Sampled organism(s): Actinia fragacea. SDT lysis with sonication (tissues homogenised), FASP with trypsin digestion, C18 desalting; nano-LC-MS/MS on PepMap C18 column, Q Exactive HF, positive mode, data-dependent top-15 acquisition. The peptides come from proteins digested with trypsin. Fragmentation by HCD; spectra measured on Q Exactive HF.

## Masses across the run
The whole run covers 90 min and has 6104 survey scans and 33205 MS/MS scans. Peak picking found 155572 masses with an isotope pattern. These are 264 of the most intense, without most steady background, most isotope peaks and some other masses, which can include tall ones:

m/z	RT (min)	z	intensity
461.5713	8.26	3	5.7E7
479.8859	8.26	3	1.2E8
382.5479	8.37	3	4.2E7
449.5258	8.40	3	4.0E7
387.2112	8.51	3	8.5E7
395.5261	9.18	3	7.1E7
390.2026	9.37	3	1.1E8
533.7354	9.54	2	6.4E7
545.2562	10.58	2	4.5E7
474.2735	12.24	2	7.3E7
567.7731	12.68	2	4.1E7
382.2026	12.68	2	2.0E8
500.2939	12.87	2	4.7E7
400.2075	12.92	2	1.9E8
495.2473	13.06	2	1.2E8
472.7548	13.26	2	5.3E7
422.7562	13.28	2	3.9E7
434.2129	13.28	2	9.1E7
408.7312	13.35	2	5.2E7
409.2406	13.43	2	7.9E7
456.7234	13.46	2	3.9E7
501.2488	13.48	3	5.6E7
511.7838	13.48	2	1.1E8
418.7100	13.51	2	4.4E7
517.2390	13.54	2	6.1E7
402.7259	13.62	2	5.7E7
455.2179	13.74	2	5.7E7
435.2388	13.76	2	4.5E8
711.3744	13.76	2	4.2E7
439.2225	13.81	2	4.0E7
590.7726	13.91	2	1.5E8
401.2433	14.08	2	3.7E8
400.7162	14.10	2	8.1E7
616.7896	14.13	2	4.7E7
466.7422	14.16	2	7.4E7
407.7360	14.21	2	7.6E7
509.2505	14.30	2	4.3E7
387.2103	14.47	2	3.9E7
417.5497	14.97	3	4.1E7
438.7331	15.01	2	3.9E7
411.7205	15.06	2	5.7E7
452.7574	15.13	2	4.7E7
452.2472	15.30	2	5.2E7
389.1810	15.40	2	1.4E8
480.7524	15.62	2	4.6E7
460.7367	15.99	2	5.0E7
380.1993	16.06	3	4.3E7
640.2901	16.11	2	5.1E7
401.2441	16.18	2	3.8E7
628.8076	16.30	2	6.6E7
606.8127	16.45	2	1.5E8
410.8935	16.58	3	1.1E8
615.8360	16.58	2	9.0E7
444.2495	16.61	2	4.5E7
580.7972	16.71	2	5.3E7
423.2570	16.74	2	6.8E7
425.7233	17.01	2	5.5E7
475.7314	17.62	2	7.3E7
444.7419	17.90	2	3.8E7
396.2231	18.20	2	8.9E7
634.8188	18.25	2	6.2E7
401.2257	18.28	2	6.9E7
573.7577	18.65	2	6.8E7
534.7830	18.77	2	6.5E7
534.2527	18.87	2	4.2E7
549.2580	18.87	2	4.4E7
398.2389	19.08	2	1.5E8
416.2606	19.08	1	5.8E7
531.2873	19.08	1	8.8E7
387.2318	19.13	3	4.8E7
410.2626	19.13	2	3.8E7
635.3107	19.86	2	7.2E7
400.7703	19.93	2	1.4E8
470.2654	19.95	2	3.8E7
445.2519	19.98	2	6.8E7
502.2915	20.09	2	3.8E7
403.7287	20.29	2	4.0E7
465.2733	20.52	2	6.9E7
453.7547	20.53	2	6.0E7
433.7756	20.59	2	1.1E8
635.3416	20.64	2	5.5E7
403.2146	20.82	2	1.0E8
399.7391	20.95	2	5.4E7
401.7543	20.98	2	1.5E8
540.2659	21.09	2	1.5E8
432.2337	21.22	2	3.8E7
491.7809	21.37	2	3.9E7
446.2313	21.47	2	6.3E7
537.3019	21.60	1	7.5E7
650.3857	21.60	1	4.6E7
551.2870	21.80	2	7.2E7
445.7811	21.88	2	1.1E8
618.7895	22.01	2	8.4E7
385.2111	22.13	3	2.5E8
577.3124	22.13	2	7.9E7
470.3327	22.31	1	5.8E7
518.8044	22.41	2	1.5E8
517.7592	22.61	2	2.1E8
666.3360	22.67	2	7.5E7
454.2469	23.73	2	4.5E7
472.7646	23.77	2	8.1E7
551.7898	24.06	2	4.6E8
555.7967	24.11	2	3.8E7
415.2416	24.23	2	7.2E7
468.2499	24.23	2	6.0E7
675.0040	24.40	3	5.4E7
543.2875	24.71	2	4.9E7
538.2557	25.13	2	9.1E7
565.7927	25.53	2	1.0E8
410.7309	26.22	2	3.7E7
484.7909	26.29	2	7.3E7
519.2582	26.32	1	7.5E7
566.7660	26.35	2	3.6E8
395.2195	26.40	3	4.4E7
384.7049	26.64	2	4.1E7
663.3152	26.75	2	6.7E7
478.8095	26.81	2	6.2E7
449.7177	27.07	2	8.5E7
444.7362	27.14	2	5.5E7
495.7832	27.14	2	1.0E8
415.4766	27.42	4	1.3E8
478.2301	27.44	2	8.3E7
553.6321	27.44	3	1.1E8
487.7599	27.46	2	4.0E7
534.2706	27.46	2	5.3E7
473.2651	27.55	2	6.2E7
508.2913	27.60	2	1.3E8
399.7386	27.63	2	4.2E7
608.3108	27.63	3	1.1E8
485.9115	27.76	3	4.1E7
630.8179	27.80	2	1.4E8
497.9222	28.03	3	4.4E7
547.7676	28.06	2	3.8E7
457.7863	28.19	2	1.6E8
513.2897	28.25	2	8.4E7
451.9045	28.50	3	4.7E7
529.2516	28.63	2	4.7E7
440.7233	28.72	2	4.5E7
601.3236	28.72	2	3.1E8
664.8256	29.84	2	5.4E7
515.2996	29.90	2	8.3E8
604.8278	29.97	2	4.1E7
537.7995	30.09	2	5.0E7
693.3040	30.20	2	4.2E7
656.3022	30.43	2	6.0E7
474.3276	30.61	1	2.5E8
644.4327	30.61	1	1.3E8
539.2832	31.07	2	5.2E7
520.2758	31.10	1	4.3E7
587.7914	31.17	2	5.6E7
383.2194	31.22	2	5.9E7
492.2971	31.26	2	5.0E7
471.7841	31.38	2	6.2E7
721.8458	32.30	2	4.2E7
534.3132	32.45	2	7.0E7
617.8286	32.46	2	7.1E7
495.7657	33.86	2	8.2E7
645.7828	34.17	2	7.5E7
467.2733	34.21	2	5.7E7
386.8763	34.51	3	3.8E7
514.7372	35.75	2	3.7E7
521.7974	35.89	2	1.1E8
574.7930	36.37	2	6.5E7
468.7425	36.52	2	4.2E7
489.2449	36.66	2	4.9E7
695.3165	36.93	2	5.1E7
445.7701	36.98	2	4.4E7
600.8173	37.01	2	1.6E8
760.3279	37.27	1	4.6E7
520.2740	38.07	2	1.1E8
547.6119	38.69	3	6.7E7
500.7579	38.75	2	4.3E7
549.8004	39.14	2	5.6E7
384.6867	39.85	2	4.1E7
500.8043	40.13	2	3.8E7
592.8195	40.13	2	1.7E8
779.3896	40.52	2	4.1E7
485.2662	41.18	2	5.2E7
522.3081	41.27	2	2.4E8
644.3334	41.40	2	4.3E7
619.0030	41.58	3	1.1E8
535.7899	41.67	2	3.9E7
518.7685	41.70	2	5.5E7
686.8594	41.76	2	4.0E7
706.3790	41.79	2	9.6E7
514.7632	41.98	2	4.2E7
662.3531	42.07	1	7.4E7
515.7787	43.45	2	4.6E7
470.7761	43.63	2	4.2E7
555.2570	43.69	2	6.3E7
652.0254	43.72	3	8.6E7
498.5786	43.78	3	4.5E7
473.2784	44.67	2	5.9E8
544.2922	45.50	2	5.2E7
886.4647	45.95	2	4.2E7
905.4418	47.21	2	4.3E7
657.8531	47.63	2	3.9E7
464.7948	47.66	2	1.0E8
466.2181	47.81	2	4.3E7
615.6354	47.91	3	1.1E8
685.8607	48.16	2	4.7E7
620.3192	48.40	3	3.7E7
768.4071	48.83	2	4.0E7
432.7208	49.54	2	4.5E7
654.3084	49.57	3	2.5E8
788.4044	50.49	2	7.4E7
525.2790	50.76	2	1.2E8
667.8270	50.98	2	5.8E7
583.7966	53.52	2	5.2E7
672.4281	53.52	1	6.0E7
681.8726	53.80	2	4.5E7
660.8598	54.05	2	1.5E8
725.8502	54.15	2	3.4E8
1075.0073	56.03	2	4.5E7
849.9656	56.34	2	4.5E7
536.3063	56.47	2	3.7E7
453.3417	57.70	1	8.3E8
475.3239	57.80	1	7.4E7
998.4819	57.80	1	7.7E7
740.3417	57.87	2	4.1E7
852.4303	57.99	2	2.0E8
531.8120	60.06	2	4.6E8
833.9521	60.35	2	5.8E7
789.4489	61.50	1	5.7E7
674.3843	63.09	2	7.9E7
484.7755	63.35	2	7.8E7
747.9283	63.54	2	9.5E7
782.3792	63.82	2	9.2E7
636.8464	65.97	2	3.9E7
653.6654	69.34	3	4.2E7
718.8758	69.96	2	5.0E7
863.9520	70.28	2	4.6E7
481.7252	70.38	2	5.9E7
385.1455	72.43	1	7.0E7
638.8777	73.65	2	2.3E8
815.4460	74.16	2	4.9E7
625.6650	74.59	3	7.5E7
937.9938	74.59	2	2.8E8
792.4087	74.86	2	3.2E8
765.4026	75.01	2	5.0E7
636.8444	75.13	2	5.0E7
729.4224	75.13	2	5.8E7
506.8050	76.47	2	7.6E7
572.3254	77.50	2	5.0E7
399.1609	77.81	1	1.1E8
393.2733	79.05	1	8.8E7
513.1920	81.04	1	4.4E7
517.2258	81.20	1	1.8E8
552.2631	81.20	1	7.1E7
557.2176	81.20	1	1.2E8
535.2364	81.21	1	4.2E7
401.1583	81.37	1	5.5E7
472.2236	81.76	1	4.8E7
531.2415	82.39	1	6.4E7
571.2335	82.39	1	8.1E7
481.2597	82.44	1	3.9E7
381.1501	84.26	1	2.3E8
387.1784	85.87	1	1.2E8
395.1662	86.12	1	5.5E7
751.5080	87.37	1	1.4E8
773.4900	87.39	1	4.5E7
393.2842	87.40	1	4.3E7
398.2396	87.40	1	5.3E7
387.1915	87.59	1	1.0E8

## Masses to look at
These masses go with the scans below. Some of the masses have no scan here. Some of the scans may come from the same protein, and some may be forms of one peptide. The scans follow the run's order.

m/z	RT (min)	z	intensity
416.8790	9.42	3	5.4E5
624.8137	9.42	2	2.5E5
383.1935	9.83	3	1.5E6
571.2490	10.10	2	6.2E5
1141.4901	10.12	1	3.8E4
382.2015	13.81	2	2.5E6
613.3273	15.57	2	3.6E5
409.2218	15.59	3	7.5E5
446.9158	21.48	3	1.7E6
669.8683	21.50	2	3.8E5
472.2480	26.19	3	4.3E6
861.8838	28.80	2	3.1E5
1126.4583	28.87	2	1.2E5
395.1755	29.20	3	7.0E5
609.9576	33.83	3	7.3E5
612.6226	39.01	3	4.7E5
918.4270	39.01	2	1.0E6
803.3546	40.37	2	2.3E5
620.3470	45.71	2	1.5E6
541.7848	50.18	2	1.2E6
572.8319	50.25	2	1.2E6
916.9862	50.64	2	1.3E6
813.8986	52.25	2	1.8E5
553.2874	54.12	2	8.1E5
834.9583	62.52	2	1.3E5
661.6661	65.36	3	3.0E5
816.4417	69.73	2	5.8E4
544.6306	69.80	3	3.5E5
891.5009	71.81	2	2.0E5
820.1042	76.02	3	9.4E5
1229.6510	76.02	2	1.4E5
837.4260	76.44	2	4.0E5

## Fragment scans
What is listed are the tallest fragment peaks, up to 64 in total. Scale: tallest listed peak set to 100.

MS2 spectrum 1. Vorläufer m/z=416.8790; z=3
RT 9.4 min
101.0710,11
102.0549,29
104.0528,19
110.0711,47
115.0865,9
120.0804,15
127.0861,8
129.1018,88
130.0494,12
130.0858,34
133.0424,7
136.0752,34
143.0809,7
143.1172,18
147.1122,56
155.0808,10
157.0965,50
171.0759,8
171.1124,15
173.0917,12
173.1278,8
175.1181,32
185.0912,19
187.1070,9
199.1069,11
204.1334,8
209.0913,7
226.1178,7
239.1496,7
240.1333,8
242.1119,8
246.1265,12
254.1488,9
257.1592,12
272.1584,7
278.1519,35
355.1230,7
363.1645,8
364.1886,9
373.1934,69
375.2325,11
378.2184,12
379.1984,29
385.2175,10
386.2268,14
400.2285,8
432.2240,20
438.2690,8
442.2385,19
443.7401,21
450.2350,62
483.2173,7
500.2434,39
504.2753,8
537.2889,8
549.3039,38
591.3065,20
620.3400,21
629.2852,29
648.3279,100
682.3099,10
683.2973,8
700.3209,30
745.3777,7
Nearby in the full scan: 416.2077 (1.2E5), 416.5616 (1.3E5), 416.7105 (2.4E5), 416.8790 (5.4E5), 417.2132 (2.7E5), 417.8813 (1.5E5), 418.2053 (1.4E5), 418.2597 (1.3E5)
Interpretation: KQQDEAVATMK (very high, 99%)
Protein: N-acetyl-D-glucosamine kinase (LOC116301978, A0A6P8IJX4, Actinia tenebrosa)
Marked peaks: y1-H2O (129.1018), y4 (450.2350), y1 (147.1122), b4 (500.2434), y5 (549.3039), y2 (278.1519), y1-NH3 (130.0858), b6 (700.3209), imm(E) (102.0549), b5 (629.2852), y3 (379.1984), y6 (620.3400), y4-H2O (432.2240), imm(M) (104.0528), b2-H2O²⁺ (120.0804), b2 (257.1592), imm(Q) (101.0710), b6-H2O (682.3099), b3 (385.2175), internal-VAT-H2O (254.1488), b6-NH3 (683.2973), b4-NH3²⁺ (242.1119), b2-NH3 (240.1333), b4-NH3 (483.2173), b2-H2O (239.1496), internal-VAT (272.1584)

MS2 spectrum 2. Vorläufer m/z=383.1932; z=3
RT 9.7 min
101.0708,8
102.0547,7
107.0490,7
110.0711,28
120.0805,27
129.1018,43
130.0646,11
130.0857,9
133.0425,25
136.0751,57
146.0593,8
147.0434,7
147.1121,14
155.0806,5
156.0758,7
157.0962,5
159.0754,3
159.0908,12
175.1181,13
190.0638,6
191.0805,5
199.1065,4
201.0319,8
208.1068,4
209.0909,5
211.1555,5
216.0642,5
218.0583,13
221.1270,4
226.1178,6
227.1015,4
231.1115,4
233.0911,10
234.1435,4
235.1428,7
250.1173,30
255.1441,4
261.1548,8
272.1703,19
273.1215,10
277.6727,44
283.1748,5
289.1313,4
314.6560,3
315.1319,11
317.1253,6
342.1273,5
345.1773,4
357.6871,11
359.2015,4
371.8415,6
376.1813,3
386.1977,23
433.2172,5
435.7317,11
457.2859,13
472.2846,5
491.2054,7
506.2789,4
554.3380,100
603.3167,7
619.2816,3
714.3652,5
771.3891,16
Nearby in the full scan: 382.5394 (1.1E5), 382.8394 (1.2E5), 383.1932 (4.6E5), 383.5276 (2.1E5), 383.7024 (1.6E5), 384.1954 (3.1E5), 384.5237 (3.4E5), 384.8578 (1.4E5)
Interpretation: no reliable match

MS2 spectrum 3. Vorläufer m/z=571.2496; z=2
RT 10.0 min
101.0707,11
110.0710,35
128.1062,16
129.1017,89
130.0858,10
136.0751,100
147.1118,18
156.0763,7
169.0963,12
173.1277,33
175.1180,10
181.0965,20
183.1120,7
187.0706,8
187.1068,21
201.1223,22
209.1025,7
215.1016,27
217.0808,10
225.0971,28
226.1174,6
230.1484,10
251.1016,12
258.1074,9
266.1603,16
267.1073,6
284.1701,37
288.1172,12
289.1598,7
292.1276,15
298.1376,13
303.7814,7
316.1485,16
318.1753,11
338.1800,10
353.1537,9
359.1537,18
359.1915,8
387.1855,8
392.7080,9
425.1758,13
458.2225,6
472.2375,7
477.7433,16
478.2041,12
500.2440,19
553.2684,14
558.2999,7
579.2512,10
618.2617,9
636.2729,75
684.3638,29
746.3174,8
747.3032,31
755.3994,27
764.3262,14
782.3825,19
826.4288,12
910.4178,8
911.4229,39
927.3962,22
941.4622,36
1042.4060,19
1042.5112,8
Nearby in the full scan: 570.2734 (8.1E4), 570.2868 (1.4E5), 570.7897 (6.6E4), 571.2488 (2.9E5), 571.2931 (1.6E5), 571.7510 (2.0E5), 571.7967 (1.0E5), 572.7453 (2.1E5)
Interpretation: VDYQGTC[Carbamidomethyl]GNK (very high, 99%)
Protein: Integrin beta (LOC116295643, A0A6P8I3A9, Actinia tenebrosa)
Marked peaks: imm(Y) (136.0751), y1-H2O (129.1017), y6 (636.2729), y7-NH3 (747.3032), b2 (215.1016), y8 (927.3962), a2 (187.1068), y1 (147.1118), y7 (764.3262), y4 (478.2041), imm(Q) (101.0707), y3 (318.1753), y5 (579.2512), y1-NH3 (130.0858), y6-H2O (618.2617), y7-H2O (746.3174)

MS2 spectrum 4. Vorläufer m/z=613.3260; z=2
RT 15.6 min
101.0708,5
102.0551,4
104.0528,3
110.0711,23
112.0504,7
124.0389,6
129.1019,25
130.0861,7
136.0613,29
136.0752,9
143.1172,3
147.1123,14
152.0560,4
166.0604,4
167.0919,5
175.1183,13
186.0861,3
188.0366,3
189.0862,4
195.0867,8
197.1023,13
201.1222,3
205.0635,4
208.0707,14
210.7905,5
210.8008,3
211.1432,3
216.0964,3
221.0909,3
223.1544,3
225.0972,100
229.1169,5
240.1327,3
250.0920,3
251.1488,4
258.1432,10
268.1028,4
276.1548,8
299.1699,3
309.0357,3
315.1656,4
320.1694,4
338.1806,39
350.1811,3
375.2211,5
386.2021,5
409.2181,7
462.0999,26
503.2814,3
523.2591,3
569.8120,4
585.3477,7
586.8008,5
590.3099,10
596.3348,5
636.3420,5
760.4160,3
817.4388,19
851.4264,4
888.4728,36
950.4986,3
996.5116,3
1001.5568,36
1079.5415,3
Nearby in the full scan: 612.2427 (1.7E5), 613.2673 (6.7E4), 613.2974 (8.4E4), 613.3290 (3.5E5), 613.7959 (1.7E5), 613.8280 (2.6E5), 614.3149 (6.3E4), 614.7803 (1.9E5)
Interpretation: SHLAGGISQVEK (very high, 99%)
Protein: T-complex protein 1 subunit delta (LOC116287567, A0A6P8HBP9, Actinia tenebrosa)
Marked peaks: b2 (225.0972), b3 (338.1806), y10 (1001.5568), y9 (888.4728), y1-H2O (129.1019), imm(H) (110.0711), y8 (817.4388), y1 (147.1123), a2 (197.1023), y5 (590.3099), y2-H2O (258.1432), y2 (276.1548), y1-NH3 (130.0861), b4 (409.2181), b7 (636.3420), imm(Q) (101.0708), y3 (375.2211), internal-GISQ (386.2021), internal-VE (229.1169), internal-HL (251.1488), b3-H2O (320.1694), b9 (851.4264), imm(E) (102.0551), internal-SQV (315.1656), y11²⁺ (569.8120), internal-IS (201.1222), b6 (523.2591), internal-LAGG (299.1699), y7 (760.4160), internal-SQ (216.0964), internal-HL-CO (223.1544), b11 (1079.5415), b10 (950.4986), internal-AGG (186.0861), y4 (503.2814)

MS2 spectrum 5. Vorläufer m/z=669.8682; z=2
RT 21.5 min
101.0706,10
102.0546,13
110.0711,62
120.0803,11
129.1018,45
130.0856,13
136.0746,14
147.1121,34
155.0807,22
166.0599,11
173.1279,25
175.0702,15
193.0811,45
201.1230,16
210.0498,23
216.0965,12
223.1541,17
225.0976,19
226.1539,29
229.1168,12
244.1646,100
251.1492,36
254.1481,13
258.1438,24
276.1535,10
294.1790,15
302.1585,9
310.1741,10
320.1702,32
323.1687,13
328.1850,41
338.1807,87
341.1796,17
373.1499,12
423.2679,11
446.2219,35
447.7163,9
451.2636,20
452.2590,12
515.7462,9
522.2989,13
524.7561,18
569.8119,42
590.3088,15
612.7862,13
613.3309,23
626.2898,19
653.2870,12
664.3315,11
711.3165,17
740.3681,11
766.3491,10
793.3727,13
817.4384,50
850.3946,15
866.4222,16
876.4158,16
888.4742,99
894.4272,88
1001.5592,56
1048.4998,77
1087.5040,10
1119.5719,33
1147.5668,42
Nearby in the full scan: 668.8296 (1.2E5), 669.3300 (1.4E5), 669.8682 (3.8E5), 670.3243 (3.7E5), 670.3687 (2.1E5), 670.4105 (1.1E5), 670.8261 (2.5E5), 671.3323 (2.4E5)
Compared with scan 4, the neutral mass is about 113.08 Da heavier. The peaks in common include that scan's y1, y2, y5, y8, y9, y10 and y11²⁺. Shifted by that mass: that scan's b2 to 338.1807 (b3 here), b3 to 451.2636 (b4 here), b4 to 522.2989 (b5 here).
Interpretation: ISHLAGGISQVEK (very high, 99%)
Protein: T-complex protein 1 subunit delta (LOC116287567, A0A6P8HBP9, Actinia tenebrosa)
Marked peaks: y9 (888.4742), b3 (338.1807), imm(H) (110.0711), y10 (1001.5592), y8 (817.4384), y1-H2O (129.1018), y11²⁺ (569.8119), y1 (147.1121), b3-H2O (320.1702), a2 (173.1279), y2-H2O (258.1438), y12²⁺ (613.3309), b4 (451.2636), b2 (201.1230), y5 (590.3088), y1-NH3 (130.0856), b5 (522.2989), imm(E) (102.0546), a4 (423.2679), imm(Q) (101.0706), y2 (276.1535)

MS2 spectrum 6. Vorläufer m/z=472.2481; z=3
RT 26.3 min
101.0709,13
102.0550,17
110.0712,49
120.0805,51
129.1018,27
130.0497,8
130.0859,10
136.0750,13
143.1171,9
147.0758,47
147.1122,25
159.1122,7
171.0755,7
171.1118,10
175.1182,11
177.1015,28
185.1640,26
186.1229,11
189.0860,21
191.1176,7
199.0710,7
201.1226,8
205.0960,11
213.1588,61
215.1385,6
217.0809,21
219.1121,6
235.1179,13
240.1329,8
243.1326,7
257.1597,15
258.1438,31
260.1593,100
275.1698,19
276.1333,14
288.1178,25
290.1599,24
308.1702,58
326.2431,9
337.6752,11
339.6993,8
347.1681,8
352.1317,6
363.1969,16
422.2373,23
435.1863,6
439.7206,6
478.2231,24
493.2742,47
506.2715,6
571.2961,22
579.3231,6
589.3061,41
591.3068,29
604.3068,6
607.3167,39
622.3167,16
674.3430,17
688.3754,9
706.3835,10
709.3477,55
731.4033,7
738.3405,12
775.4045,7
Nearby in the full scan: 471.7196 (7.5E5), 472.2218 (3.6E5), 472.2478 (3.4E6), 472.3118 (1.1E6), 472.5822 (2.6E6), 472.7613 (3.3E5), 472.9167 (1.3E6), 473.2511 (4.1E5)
Interpretation: GIHPTTVSEAFQK (very high, 99%)
Protein: T-complex protein 1 subunit delta (LOC116287567, A0A6P8HBP9, Actinia tenebrosa)
Marked peaks: b3 (308.1702), y6 (709.3477), imm(F) (120.0805), imm(H) (110.0712), y4 (493.2742), b6-H2O (589.3061), b6 (607.3167), y2-NH3 (258.1438), y1-H2O (129.1018), internal-SEA (288.1178), y1 (147.1122), b3-H2O (290.1599), y3 (422.2373), internal-SE-CO (189.0860), internal-SE (217.0809), y2 (275.1698), imm(E) (102.0550), y5 (622.3167), y2-H2O (257.1597), internal-FQ (276.1333), internal-HP (235.1179), imm(Q) (101.0709), b2 (171.1118), b7 (706.3835), y1-NH3 (130.0859), b7-H2O (688.3754), a2 (143.1171), internal-AFQ (347.1681), internal-TV (201.1226), internal-AF-CO (191.1176), b8-H2O (775.4045), internal-SE-H2O (199.0710), a6 (579.3231), b5 (506.2715), internal-AF (219.1121), internal-SEAF (435.1863), y5-H2O (604.3068)

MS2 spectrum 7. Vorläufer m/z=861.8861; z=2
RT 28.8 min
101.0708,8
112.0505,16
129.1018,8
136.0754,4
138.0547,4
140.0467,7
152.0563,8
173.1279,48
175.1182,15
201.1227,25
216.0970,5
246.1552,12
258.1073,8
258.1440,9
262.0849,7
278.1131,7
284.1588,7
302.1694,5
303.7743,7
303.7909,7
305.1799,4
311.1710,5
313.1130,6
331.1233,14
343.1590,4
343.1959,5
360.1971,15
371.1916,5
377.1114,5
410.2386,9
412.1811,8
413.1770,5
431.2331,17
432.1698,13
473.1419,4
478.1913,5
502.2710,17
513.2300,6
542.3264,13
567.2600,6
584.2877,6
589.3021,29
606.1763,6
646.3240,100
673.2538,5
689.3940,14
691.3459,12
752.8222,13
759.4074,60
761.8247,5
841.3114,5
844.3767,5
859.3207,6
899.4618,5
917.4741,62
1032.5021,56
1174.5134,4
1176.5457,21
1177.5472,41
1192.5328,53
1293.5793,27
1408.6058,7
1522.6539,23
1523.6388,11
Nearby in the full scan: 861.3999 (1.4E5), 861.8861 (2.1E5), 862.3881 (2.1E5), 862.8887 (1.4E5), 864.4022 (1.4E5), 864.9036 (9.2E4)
Interpretation: SLGGDTC[Carbamidomethyl]DGTLGSAANAR (very high, 99%)
Protein: chitinase (LOC116287430, A0A6P8H3E3, Actinia tenebrosa)
Marked peaks: y7 (646.3240), y10 (917.4741), y8 (759.4074), y11 (1032.5021), y12 (1192.5328), a2 (173.1279), y6 (589.3021), y13 (1293.5793), b2 (201.1227), y16 (1522.6539), y4 (431.2331), y5 (502.2710), y1 (175.1182), y3 (360.1971), internal-GGDT (331.1233), y16-H2O²⁺ (752.8222), y2 (246.1552), b3 (258.1440), b5-H2O (412.1811), y14 (1408.6058), internal-TC[Carbamidomethyl] (262.0849), b6-H2O (513.2300), internal-DTC[Carbamidomethyl] (377.1114), y10-H2O (899.4618), b7-H2O (673.2538), y16²⁺ (761.8247), internal-GSA (216.0970), y12-H2O (1174.5134), internal-LGGD (343.1590)

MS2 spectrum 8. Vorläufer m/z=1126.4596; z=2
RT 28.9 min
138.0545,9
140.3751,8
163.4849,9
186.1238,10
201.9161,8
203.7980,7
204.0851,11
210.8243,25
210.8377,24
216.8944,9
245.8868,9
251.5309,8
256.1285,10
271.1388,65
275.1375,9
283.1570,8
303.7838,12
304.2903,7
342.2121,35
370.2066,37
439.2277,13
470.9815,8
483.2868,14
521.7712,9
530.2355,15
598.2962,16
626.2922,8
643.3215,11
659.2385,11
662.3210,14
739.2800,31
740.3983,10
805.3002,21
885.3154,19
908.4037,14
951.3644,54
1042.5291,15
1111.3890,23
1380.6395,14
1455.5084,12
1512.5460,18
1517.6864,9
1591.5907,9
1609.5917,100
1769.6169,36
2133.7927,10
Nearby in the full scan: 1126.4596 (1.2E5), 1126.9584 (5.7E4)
Interpretation: none found

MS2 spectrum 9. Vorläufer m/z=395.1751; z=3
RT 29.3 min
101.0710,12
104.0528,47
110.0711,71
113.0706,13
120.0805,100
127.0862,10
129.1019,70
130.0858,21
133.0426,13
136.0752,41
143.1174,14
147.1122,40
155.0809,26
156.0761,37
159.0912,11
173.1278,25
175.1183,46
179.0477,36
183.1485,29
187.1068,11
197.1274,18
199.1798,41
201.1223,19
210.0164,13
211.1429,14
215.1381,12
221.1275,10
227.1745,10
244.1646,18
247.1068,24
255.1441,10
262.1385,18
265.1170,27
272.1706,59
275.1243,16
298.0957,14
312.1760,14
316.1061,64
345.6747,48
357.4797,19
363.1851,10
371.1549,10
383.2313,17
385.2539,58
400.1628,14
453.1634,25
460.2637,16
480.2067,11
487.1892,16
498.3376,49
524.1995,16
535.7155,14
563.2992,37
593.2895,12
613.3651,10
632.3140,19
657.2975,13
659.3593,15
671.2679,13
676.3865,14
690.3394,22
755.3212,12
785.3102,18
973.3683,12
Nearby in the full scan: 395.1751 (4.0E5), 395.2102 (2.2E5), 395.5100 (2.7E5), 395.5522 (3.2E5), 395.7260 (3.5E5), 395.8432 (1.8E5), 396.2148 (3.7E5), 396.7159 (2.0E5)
Interpretation: LPGMNFAHHC[Carbamidomethyl] (very high, 99%)
Protein: chitinase (LOC116287430, A0A6P8H3E3, Actinia tenebrosa)
Marked peaks: imm(F) (120.0805), imm(H) (110.0711), y2 (316.1061), imm(M) (104.0528), y1 (179.0477), a2 (183.1485), y3 (453.1634), y9³⁺ (357.4797), y6 (785.3102), y8²⁺ (487.1892), y4 (524.1995), internal-PGMN (400.1628), b2 (211.1429), y2-H2O (298.0957), y9²⁺ (535.7155), y5 (671.2679), imm(C(cam)) (133.0426), y8 (973.3683)

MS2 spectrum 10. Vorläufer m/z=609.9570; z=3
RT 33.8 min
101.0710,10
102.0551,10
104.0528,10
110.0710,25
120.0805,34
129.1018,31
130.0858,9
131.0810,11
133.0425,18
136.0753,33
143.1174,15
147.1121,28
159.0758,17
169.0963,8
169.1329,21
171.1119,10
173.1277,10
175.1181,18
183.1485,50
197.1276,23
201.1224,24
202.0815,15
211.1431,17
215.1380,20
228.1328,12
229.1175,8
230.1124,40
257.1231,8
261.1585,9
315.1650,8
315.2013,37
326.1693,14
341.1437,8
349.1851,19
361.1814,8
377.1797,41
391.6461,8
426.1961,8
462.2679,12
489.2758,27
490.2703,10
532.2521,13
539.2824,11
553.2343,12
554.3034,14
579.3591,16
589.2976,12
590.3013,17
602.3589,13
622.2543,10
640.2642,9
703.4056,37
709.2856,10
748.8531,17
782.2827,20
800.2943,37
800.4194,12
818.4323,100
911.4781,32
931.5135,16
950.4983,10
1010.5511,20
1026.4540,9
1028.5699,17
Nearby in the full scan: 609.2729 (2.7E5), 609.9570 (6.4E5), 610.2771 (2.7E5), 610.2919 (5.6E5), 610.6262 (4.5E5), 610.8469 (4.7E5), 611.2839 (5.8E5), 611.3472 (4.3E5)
Interpretation: ESHAQSC[Carbamidomethyl]PIDTINSIR (very high, 99%)
Protein: EF-hand domain-containing protein 1-like (LOC116292135, A0A6P8HRE0, Actinia tenebrosa)
Marked peaks: y7 (818.4323), b7 (800.2943), y6 (703.4056), y4 (489.2758), imm(H) (110.0710), b7-H2O (782.2827), y9-H2O (1010.5511), imm(C(cam)) (133.0425), y1 (175.1181), y9 (1028.5699), y8 (931.5135), internal-PID (326.1693), y5 (602.3589), y7-H2O (800.4194), b5 (553.2343), b6-H2O (622.2543), a1 (102.0551), imm(Q) (101.0710), b6 (640.2642), internal-INS (315.1650), b7-H2O²⁺ (391.6461)

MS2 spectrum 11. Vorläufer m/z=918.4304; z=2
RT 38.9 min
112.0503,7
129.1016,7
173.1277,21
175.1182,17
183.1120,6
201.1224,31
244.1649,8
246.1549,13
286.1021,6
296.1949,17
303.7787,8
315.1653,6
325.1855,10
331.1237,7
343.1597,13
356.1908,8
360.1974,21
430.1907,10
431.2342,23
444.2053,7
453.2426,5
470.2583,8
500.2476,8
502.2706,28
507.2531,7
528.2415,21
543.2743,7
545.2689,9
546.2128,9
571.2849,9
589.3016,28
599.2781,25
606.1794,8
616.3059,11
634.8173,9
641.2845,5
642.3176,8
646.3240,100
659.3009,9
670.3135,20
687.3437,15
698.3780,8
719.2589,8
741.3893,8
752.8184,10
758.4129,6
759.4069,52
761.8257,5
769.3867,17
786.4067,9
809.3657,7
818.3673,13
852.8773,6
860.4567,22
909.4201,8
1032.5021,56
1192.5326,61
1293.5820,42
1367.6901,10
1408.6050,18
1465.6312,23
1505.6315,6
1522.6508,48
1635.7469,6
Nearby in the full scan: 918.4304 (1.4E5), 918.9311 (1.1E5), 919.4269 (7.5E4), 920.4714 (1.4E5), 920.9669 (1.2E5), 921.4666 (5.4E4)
Compared with scan 7, the neutral mass is about 113.09 Da heavier. The peaks in common include that scan's y7, y8, y11, y12, y13, y14, y16 and y16²⁺.
Interpretation: ISLGGDTC[Carbamidomethyl]DGTLGSAANAR (very high, 99%)
Protein: chitinase (LOC116287430, A0A6P8H3E3, Actinia tenebrosa)
Marked peaks: y7 (646.3240), y12 (1192.5326), y11 (1032.5021), y8 (759.4069), y16 (1522.6508), y13 (1293.5820), b2 (201.1224), y6 (589.3016), y5 (502.2706), y4 (431.2342), y15 (1465.6312), y9 (860.4567), a2 (173.1277), y3 (360.1974), y14 (1408.6050), y1 (175.1182), b3-H2O (296.1949), y2 (246.1549), internal-LGGD (343.1597), y17²⁺ (818.3673), y16-H2O²⁺ (752.8184), precursor-H2O²⁺ (909.4201), b6 (543.2743), internal-GGDT (331.1237), y17-H2O²⁺ (809.3657), b2-H2O (183.1120), internal-SLGG (315.1653), y16-NH3 (1505.6315), y18-H2O²⁺ (852.8773), y16²⁺ (761.8257)

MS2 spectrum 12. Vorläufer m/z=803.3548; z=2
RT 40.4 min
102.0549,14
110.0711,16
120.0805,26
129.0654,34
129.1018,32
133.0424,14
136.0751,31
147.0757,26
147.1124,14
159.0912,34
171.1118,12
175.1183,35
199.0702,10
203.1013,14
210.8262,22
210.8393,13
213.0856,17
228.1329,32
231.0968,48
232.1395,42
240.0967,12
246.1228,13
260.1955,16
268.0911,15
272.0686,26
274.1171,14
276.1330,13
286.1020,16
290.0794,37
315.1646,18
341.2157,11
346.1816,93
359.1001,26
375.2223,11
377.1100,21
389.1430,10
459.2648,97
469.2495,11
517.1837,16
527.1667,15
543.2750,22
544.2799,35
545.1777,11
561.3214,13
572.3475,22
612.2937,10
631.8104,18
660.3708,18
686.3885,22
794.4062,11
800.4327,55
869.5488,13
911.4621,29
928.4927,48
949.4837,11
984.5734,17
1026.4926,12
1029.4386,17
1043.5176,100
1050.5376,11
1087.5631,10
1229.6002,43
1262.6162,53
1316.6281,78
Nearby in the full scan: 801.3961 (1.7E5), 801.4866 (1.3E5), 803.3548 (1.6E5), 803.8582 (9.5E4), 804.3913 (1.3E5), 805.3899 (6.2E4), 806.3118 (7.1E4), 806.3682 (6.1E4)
Interpretation: EC[Carbamidomethyl]SWDQNNIINGR (very high, 99%)
Protein: chitinase (LOC116287430, A0A6P8H3E3, Actinia tenebrosa)
Marked peaks: y9 (1043.5176), y4 (459.2648), y3 (346.1816), y11 (1316.6281), y7 (800.4327), y8 (928.4927), y10 (1229.6002), y2 (232.1395), b2 (290.0794), y1 (175.1183), imm(W) (159.0912), internal-NI (228.1329), y8-NH3 (911.4621), b3-H2O (359.1001), b2-H2O (272.0686), y6 (686.3885), y5 (572.3475), b3 (377.1100), a1 (102.0549), internal-SW (274.1171), imm(C(cam)) (133.0424), internal-SW-CO (246.1228), y9-NH3 (1026.4926), internal-NII (341.2157), b4-H2O (545.1777), internal-SWD (389.1430)

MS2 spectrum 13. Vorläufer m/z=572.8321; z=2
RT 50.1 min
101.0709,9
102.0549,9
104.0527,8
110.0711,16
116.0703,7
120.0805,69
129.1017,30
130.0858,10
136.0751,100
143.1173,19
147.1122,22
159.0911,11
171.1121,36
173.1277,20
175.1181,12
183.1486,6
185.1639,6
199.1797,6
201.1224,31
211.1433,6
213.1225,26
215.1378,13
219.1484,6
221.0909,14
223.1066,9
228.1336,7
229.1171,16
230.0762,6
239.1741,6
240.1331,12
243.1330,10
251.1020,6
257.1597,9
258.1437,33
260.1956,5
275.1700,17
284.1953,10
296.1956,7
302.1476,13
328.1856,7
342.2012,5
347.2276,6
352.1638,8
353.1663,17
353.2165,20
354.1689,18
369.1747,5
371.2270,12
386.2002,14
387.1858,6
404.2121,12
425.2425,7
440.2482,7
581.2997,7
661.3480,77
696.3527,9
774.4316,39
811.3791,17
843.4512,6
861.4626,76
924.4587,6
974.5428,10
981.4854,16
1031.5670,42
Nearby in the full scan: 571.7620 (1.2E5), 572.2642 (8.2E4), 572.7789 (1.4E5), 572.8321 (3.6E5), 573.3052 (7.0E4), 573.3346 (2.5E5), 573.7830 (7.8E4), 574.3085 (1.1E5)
Interpretation: LGLSLSGLEQK (very high, 99%)
Protein: N-acetyl-D-glucosamine kinase (LOC116301978, A0A6P8IJX4, Actinia tenebrosa)
Marked peaks: y6 (661.3480), y8 (861.4626), y10 (1031.5670), y7 (774.4316), b2 (171.1121), y2-NH3 (258.1437), internal-LS (201.1224), y1-H2O (129.1017), y1 (147.1122), internal-LS-CO (173.1277), b4-H2O (353.2165), a2 (143.1173), y2 (275.1700), y3-H2O (386.2002), internal-LE-CO (215.1378), b4 (371.2270), y3 (404.2121), y9 (974.5428), b3 (284.1953), y1-NH3 (130.0858), internal-LE (243.1330), imm(Q) (101.0709), imm(E) (102.0549), y2-H2O (257.1597), y8-H2O (843.4512), y3-NH3 (387.1858)

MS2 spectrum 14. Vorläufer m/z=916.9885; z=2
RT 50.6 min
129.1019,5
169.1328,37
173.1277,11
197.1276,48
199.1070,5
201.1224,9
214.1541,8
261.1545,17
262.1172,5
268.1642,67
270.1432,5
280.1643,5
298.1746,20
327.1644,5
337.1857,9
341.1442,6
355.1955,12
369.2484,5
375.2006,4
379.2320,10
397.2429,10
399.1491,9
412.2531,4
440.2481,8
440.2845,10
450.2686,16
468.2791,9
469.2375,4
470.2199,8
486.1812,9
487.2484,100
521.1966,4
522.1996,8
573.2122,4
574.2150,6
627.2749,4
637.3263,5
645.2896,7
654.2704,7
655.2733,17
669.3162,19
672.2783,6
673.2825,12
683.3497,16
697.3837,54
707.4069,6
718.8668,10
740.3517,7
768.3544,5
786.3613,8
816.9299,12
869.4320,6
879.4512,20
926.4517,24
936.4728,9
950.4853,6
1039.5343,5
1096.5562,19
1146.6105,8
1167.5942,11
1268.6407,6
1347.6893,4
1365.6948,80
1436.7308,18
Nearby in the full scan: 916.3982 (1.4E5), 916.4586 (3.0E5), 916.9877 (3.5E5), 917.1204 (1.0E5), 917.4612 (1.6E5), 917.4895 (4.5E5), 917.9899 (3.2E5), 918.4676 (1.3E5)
Interpretation: SLPVAPTAGIGGDPIPENK (very high, 99%)
Protein: EF-hand domain-containing protein 1-like (LOC116292135, A0A6P8HRE0, Actinia tenebrosa)
Marked peaks: y4 (487.2484), y14 (1365.6948), internal-PVA (268.1642), y6 (697.3837), internal-PV (197.1276), internal-PV-CO (169.1328), y9 (926.4517), b3 (298.1746), y11 (1096.5562), y15 (1436.7308), y2 (261.1545), y14²⁺ (683.3497), b5-H2O (450.2686), y17²⁺ (816.9299), y12 (1167.5942), a2 (173.1277), b4-H2O (379.2320), a5 (440.2845), b4 (397.2429), y15²⁺ (718.8668), b5 (468.2791), b2 (201.1224), y4-NH3 (470.2199), internal-PTAGI (440.2481), y13 (1268.6407), internal-PEN (341.1442), y8 (869.4320), internal-PTAG (327.1644), y10 (1039.5343), a4 (369.2484), internal-APT (270.1432), internal-PT (199.1070), y1-H2O (129.1019), b3-H2O (280.1643), y14-H2O (1347.6893), y4-H2O (469.2375)

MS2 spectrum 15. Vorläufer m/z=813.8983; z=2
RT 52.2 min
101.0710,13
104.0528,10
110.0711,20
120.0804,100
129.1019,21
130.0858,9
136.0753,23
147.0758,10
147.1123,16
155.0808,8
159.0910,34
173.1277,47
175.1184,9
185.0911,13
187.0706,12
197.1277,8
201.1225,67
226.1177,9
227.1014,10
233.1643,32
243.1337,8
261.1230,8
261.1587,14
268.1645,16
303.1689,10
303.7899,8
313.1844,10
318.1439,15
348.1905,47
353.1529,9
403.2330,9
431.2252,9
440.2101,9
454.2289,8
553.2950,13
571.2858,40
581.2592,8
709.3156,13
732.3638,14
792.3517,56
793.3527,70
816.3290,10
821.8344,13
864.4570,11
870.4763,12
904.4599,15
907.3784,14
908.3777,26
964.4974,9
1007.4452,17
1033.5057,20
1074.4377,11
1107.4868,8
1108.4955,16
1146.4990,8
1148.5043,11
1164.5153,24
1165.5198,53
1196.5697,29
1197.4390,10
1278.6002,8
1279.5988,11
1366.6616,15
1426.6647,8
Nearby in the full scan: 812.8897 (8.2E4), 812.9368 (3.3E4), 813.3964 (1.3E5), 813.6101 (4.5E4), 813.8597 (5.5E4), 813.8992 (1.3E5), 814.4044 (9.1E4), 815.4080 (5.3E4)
Interpretation: YPGIYEC[Carbamidomethyl]ASIGGAIR (high, 90%)
Protein: chitinase (LOC116287430, A0A6P8H3E3, Actinia tenebrosa)
Marked peaks: y11 (1196.5697), imm(Y) (136.0753), y10 (1033.5057), b3 (318.1439), y13 (1366.6616), y9 (904.4599), y14²⁺ (732.3638), a4 (403.2330), y1 (175.1184), b4 (431.2252), b2 (261.1230)

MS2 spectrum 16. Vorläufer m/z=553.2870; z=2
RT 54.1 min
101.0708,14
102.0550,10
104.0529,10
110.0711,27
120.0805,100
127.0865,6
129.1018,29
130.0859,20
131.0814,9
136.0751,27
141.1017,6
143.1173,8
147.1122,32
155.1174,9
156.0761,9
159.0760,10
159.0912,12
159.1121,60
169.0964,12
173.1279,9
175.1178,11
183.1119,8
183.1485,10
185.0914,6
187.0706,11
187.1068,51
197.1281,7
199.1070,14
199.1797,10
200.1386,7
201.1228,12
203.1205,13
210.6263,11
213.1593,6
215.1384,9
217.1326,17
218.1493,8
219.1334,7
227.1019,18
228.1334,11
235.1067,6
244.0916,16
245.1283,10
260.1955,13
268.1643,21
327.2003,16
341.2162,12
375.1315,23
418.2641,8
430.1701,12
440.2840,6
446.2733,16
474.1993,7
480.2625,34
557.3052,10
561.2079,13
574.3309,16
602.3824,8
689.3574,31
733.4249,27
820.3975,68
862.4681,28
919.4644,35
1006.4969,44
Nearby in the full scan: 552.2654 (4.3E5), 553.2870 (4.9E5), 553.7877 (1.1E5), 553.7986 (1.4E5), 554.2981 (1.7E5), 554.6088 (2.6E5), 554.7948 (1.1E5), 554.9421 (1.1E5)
Interpretation: VSVMDQWLK (very high, 99%)
Protein: chitinase (LOC116287430, A0A6P8H3E3, Actinia tenebrosa)
Marked peaks: y6 (820.3975), a2 (159.1121), b2 (187.1068), y8 (1006.4969), y7 (919.4644), y1 (147.1122), y5 (689.3574), y1-H2O (129.1018), internal-MDQ (375.1315), b3-H2O (268.1643), y1-NH3 (130.0859), y4 (574.3309), y3 (446.2733), imm(Q) (101.0708), y2 (260.1955), internal-MDQW (561.2079), imm(W) (159.0912), b2-H2O (169.0964), internal-DQW (430.1701), imm(M) (104.0529), y4-NH3 (557.3052), internal-VMDQ (474.1993)

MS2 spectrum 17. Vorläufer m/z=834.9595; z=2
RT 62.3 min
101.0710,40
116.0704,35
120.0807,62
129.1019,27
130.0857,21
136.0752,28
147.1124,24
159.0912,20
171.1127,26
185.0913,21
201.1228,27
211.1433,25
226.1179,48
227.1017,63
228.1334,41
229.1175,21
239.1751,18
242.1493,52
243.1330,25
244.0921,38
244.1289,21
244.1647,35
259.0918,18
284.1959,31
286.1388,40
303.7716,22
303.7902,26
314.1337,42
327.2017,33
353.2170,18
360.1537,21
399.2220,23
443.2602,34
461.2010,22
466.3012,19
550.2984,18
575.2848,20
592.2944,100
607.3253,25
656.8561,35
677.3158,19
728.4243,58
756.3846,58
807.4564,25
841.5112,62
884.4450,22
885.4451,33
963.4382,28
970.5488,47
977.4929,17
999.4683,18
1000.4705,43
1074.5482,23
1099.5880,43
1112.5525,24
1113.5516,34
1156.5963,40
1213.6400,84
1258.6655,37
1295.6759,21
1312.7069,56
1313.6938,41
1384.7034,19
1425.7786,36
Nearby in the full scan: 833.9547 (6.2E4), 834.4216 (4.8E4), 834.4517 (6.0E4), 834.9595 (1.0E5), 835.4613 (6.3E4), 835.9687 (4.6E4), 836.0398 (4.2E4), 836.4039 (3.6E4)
Interpretation: KGTITNILEENVLQP (very high, 99%)
Protein: T-complex protein 1 subunit delta (LOC116287567, A0A6P8HBP9, Actinia tenebrosa)
Marked peaks: b11 (1213.6400), y2-NH3 (227.1017), b8 (841.5112), b7 (728.4243), b12 (1312.7069), y2-H2O (226.1179), b9 (970.5488), b10 (1099.5880), imm(Q) (101.0710), b13 (1425.7786), b12²⁺ (656.8561), y1 (116.0704), internal-NVL (327.2017), b11²⁺ (607.3253), y2 (244.1289), b12-NH3 (1295.6759), b10²⁺ (550.2984)

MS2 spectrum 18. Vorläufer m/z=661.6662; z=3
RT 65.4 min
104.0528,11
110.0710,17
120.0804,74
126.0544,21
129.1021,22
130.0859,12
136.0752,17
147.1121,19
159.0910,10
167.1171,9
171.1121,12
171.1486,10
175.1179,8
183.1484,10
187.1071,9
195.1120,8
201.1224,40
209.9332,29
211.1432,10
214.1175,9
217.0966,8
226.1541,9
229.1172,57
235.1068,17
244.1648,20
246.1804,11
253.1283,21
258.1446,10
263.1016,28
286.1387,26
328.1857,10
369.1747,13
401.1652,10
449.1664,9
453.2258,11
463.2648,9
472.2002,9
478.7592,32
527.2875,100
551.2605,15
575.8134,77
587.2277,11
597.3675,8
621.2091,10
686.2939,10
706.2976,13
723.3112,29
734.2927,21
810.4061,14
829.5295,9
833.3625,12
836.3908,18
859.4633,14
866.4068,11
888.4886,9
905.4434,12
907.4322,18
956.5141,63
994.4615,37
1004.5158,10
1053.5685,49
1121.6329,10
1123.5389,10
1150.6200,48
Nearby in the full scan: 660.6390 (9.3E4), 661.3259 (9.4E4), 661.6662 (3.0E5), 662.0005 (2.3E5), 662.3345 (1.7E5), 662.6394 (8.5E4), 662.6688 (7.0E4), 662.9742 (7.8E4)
Interpretation: FDADDGLVPPPFDITHVK (very high, 99%)
Protein: N-acetyl-D-glucosamine kinase (LOC116301978, A0A6P8IJX4, Actinia tenebrosa)
Marked peaks: y9²⁺ (527.2875), y10²⁺ (575.8134), imm(F) (120.0804), y8 (956.5141), internal-DI (229.1172), y9 (1053.5685), y10 (1150.6200), internal-DI-CO (201.1224), y8²⁺ (478.7592), b2 (263.1016), internal-DGL (286.1387), y1-H2O (129.1021), b7 (734.2927), y1 (147.1121), imm(H) (110.0710), a2 (235.1068), y7 (859.4633), a7 (706.2976), internal-GL (171.1121), y1-NH3 (130.0859), b8 (833.3625), y2 (246.1804), b6 (621.2091), internal-DDGL (401.1652), b4 (449.1664), internal-PP-CO (167.1171), internal-PP (195.1120), y5 (597.3675)

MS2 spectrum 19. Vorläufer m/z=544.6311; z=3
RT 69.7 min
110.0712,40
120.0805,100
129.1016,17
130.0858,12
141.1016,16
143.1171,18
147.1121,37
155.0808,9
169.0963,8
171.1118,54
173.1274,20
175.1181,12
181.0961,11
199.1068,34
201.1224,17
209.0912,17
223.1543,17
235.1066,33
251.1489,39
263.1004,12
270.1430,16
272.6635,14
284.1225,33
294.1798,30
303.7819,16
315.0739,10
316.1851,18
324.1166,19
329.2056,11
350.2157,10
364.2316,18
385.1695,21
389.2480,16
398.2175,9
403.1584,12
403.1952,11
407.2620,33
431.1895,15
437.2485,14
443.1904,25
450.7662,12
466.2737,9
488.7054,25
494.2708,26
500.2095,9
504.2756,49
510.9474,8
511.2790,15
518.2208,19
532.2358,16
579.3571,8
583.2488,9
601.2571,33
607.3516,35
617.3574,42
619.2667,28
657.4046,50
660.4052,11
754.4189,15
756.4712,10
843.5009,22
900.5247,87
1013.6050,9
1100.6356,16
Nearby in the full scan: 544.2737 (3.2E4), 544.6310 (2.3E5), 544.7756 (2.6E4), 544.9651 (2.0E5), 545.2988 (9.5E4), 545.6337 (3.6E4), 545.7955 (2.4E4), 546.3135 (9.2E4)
Interpretation: TPADFSIGSVIHIFK (very high, 98%)
Protein: EF-hand domain-containing protein 1-like (LOC116292135, A0A6P8HRE0, Actinia tenebrosa)
Marked peaks: imm(F) (120.0805), y8 (900.5247), a2 (171.1118), y5 (657.4046), imm(H) (110.0712), internal-IH (251.1489), y1 (147.1121), b2 (199.1068), internal-PAD (284.1225), y3 (407.2620), internal-FS (235.1066), b6-H2O (601.2571), y2 (294.1798), b6 (619.2667), y7 (843.5009), b4 (385.1695), internal-SI-CO (173.1274), internal-PADFS (518.2208), internal-IHI (364.2316), y1-H2O (129.1016), internal-SI (201.1224), internal-IH-CO (223.1543), internal-PA-CO (141.1016), y10 (1100.6356), b3 (270.1430), b5 (532.2358), internal-PADF (431.1895), y14³⁺ isotope (511.2790), internal-SVIH (437.2485), y4²⁺ (272.6635), y1-NH3 (130.0858), y8²⁺ (450.7662), internal-DF (263.1004), b2-H2O (181.0961), y5²⁺ (329.2056), internal-VIH (350.2157), y6 (756.4712), internal-HIF (398.2175), y9 (1013.6050), internal-PA (169.0963), y14³⁺ (510.9474)

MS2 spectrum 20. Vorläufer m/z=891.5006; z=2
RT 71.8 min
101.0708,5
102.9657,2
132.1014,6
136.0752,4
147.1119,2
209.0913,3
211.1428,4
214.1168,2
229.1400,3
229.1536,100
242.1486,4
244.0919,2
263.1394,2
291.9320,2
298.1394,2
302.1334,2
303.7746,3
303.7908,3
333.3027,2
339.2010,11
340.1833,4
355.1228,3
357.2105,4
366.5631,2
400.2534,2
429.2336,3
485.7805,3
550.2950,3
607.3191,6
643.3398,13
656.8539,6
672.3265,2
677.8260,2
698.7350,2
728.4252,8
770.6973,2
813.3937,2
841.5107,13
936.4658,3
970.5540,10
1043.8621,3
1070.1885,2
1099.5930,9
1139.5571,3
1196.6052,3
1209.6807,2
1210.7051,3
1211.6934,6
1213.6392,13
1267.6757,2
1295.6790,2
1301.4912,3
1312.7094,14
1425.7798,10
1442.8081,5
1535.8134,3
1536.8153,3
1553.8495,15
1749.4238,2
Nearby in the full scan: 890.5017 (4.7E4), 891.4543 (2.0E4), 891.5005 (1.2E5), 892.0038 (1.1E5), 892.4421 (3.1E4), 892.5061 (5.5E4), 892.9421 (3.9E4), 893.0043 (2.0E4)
Against scan 17, the neutral mass is about 113.08 Da heavier. The peaks in common include that scan's b9, b10, b10²⁺, b11, b11²⁺, b12, b12²⁺ and b13. Moved by the same mass: scan 17's y1 to 229.1536 (y2 here), y2 to 357.2105 (y3 here).
Interpretation: KGTITNILEENVLQPL (very high, 99%)
Protein: T-complex protein 1 subunit delta (LOC116287567, A0A6P8HBP9, Actinia tenebrosa)
Marked peaks: y2 (229.1536), b14 (1553.8495), b12 (1312.7094), b8 (841.5107), b11 (1213.6392), y3-H2O (339.2010), b13 (1425.7798), b9 (970.5540), b10 (1099.5930), b7 (728.4252), b12²⁺ (656.8539), y1 (132.1014), b11²⁺ (607.3191), imm(Q) (101.0708), internal-LQ (242.1486), y2-H2O (211.1428), y3 (357.2105), y3-NH3 (340.1833), b9²⁺ (485.7805), b10²⁺ (550.2950), b14-NH3 (1536.8153), b14-H2O (1535.8134), b11-NH3 (1196.6052), b4 (400.2534), b12-NH3 (1295.6790), internal-EN (244.0919), internal-NV (214.1168)

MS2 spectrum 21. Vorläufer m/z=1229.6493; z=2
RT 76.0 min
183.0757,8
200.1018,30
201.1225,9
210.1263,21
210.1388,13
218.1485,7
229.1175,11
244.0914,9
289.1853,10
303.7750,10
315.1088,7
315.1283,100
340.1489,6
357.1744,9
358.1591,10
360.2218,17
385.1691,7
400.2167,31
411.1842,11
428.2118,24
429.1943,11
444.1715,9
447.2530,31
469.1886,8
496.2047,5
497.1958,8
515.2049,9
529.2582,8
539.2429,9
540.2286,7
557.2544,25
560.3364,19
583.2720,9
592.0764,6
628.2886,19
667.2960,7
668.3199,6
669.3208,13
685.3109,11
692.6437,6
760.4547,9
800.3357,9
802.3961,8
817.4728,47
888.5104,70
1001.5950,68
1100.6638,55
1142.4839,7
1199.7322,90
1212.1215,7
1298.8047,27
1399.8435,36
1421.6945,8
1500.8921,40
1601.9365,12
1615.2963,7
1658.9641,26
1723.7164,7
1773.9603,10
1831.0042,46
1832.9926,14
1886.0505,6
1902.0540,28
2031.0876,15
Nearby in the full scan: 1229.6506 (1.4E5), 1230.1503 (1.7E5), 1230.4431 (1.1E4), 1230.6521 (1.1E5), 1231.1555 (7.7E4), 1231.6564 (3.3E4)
Interpretation: AQDIEAGDGTTTVVVIAGSLLSAAAK (very high, 99%)
Protein: T-complex protein 1 subunit delta (LOC116287567, A0A6P8HBP9, Actinia tenebrosa)
Marked peaks: b3 (315.1283), y13 (1199.7322), y10 (888.5104), y11 (1001.5950), y12 (1100.6638), y9 (817.4728), y20 (1831.0042), y16 (1500.8921), y15 (1399.8435), y5 (447.2530), a4 (400.2167), b2 (200.1018), y21 (1902.0540), y14 (1298.8047), y18 (1658.9641), b5 (557.2544), b4 (428.2118), y6 (560.3364), b6 (628.2886), y4 (360.2218), y22 (2031.0876), y17 (1601.9365), b7 (685.3109), internal-DIEA (429.1943), internal-DI (229.1175), b4-NH3 (411.1842), y3 (289.1853), internal-DIE (358.1591), b8 (800.3357), y2-NH3 (201.1225), internal-QD (244.0914), b5-H2O (539.2429), internal-QDI (357.1744), y8 (760.4547), a5 (529.2582), b2-NH3 (183.0757), b12-H2O (1142.4839), b5-NH3 (540.2286), b7-H2O (667.2960), y2 (218.1485), internal-DIE-H2O (340.1489)

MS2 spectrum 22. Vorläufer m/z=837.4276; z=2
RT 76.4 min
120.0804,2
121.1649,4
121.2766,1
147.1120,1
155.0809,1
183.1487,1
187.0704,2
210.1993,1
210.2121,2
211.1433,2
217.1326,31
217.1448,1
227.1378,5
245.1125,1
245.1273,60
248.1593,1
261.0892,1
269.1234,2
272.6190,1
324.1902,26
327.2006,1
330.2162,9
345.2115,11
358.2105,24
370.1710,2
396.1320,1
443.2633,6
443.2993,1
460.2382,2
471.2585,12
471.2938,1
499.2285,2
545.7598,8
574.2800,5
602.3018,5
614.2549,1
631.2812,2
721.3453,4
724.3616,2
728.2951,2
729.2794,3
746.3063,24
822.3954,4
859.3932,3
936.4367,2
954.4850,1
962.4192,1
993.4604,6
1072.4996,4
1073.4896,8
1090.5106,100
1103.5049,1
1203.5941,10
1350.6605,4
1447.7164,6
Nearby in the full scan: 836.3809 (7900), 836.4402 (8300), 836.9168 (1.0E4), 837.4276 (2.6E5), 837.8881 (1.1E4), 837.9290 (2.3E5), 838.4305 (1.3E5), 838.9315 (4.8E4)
Interpretation: [Acetyl]-ALPFLPGNTFNDPTK (very high, 99%)
Protein: EF-hand domain-containing protein 1-like (LOC116292135, A0A6P8HRE0, Actinia tenebrosa)
Marked peaks: y10 (1090.5106), internal-PF (245.1273), internal-PF-CO (217.1326), b3 (324.1902), internal-LPF (358.2105), b4 (471.2585), y3 (345.2115), y11 (1203.5941), y10²⁺ (545.7598), y10-NH3 (1073.4896), y9 (993.4604), y13 (1447.7164), a4 (443.2633), b2 (227.1378), y5 (574.2800), y11²⁺ (602.3018), y12 (1350.6605), y7 (822.3954), y10-H2O (1072.4996), y6 (721.3453), imm(F) (120.0804), internal-LP (211.1433), internal-PGNTFN (631.2812), y8 (936.4367), y4 (460.2382), y13²⁺ (724.3616), internal-PGN (269.1234), internal-PGNT (370.1710), y1 (147.1120), internal-LP-CO (183.1487), y3-H2O (327.2006), internal-LPFL (471.2938), y2 (248.1593), internal-PG (155.0809)

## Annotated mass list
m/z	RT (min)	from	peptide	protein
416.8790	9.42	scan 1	KQQDEAVATMK	N-acetyl-D-glucosamine kinase (A0A6P8IJX4)
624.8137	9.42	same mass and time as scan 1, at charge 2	KQQDEAVATMK	N-acetyl-D-glucosamine kinase (A0A6P8IJX4)
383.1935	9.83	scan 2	unknown	-
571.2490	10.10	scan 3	VDYQGTC[Carbamidomethyl]GNK	Integrin beta (A0A6P8I3A9)
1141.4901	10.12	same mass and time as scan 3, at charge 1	VDYQGTC[Carbamidomethyl]GNK	Integrin beta (A0A6P8I3A9)
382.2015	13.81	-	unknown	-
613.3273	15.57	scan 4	SHLAGGISQVEK	T-complex protein 1 subunit delta (A0A6P8HBP9)
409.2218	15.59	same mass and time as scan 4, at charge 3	SHLAGGISQVEK	T-complex protein 1 subunit delta (A0A6P8HBP9)
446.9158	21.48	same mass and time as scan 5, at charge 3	ISHLAGGISQVEK	T-complex protein 1 subunit delta (A0A6P8HBP9)
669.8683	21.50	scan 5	ISHLAGGISQVEK	T-complex protein 1 subunit delta (A0A6P8HBP9)
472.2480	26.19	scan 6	GIHPTTVSEAFQK	T-complex protein 1 subunit delta (A0A6P8HBP9)
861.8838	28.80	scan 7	SLGGDTC[Carbamidomethyl]DGTLGSAANAR	chitinase (A0A6P8H3E3)
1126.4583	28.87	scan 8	unknown	-
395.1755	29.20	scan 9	LPGMNFAHHC[Carbamidomethyl]	chitinase (A0A6P8H3E3)
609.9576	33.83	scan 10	ESHAQSC[Carbamidomethyl]PIDTINSIR	EF-hand domain-containing protein 1-like (A0A6P8HRE0)
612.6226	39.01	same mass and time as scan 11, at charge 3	ISLGGDTC[Carbamidomethyl]DGTLGSAANAR	chitinase (A0A6P8H3E3)
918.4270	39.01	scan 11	ISLGGDTC[Carbamidomethyl]DGTLGSAANAR	chitinase (A0A6P8H3E3)
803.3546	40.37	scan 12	EC[Carbamidomethyl]SWDQNNIINGR	chitinase (A0A6P8H3E3)
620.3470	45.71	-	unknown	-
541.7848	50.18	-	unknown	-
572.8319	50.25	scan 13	LGLSLSGLEQK	N-acetyl-D-glucosamine kinase (A0A6P8IJX4)
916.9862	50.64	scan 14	SLPVAPTAGIGGDPIPENK	EF-hand domain-containing protein 1-like (A0A6P8HRE0)
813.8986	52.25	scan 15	YPGIYEC[Carbamidomethyl]ASIGGAIR	chitinase (A0A6P8H3E3)
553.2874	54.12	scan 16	VSVMDQWLK	chitinase (A0A6P8H3E3)
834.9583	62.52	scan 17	KGTITNILEENVLQP	T-complex protein 1 subunit delta (A0A6P8HBP9)
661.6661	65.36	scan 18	FDADDGLVPPPFDITHVK	N-acetyl-D-glucosamine kinase (A0A6P8IJX4)
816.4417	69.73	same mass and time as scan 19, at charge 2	TPADFSIGSVIHIFK	EF-hand domain-containing protein 1-like (A0A6P8HRE0)
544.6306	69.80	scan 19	TPADFSIGSVIHIFK	EF-hand domain-containing protein 1-like (A0A6P8HRE0)
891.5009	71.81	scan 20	KGTITNILEENVLQPL	T-complex protein 1 subunit delta (A0A6P8HBP9)
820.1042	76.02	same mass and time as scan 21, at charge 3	AQDIEAGDGTTTVVVIAGSLLSAAAK	T-complex protein 1 subunit delta (A0A6P8HBP9)
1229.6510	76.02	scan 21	AQDIEAGDGTTTVVVIAGSLLSAAAK	T-complex protein 1 subunit delta (A0A6P8HBP9)
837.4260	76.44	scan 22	[Acetyl]-ALPFLPGNTFNDPTK	EF-hand domain-containing protein 1-like (A0A6P8HRE0)

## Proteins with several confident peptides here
- Scans 1, 13 and 18: 3 peptides of N-acetyl-D-glucosamine kinase (LOC116301978, A0A6P8IJX4, Actinia tenebrosa). These scans cover residues 75-96 and 172-189 of its 344 residues.
- Scans 4, 5, 6, 17, 20 and 21: 6 peptides of T-complex protein 1 subunit delta (LOC116287567, A0A6P8HBP9, Actinia tenebrosa). These scans cover residues 94-119, 124-136, 230-242 and 495-510 of its 537 residues.
- Scans 7, 9, 11, 12, 15 and 16: 6 peptides of chitinase (LOC116287430, A0A6P8H3E3, Actinia tenebrosa). These scans cover residues 86-95, 103-117, 128-146, 258-266 and 320-332 of its 442 residues.
- Scans 10, 14, 19 and 22: 4 peptides of EF-hand domain-containing protein 1-like (LOC116292135, A0A6P8HRE0, Actinia tenebrosa). These scans cover residues 2-16, 32-50, 480-494 and 511-526 of its 567 residues.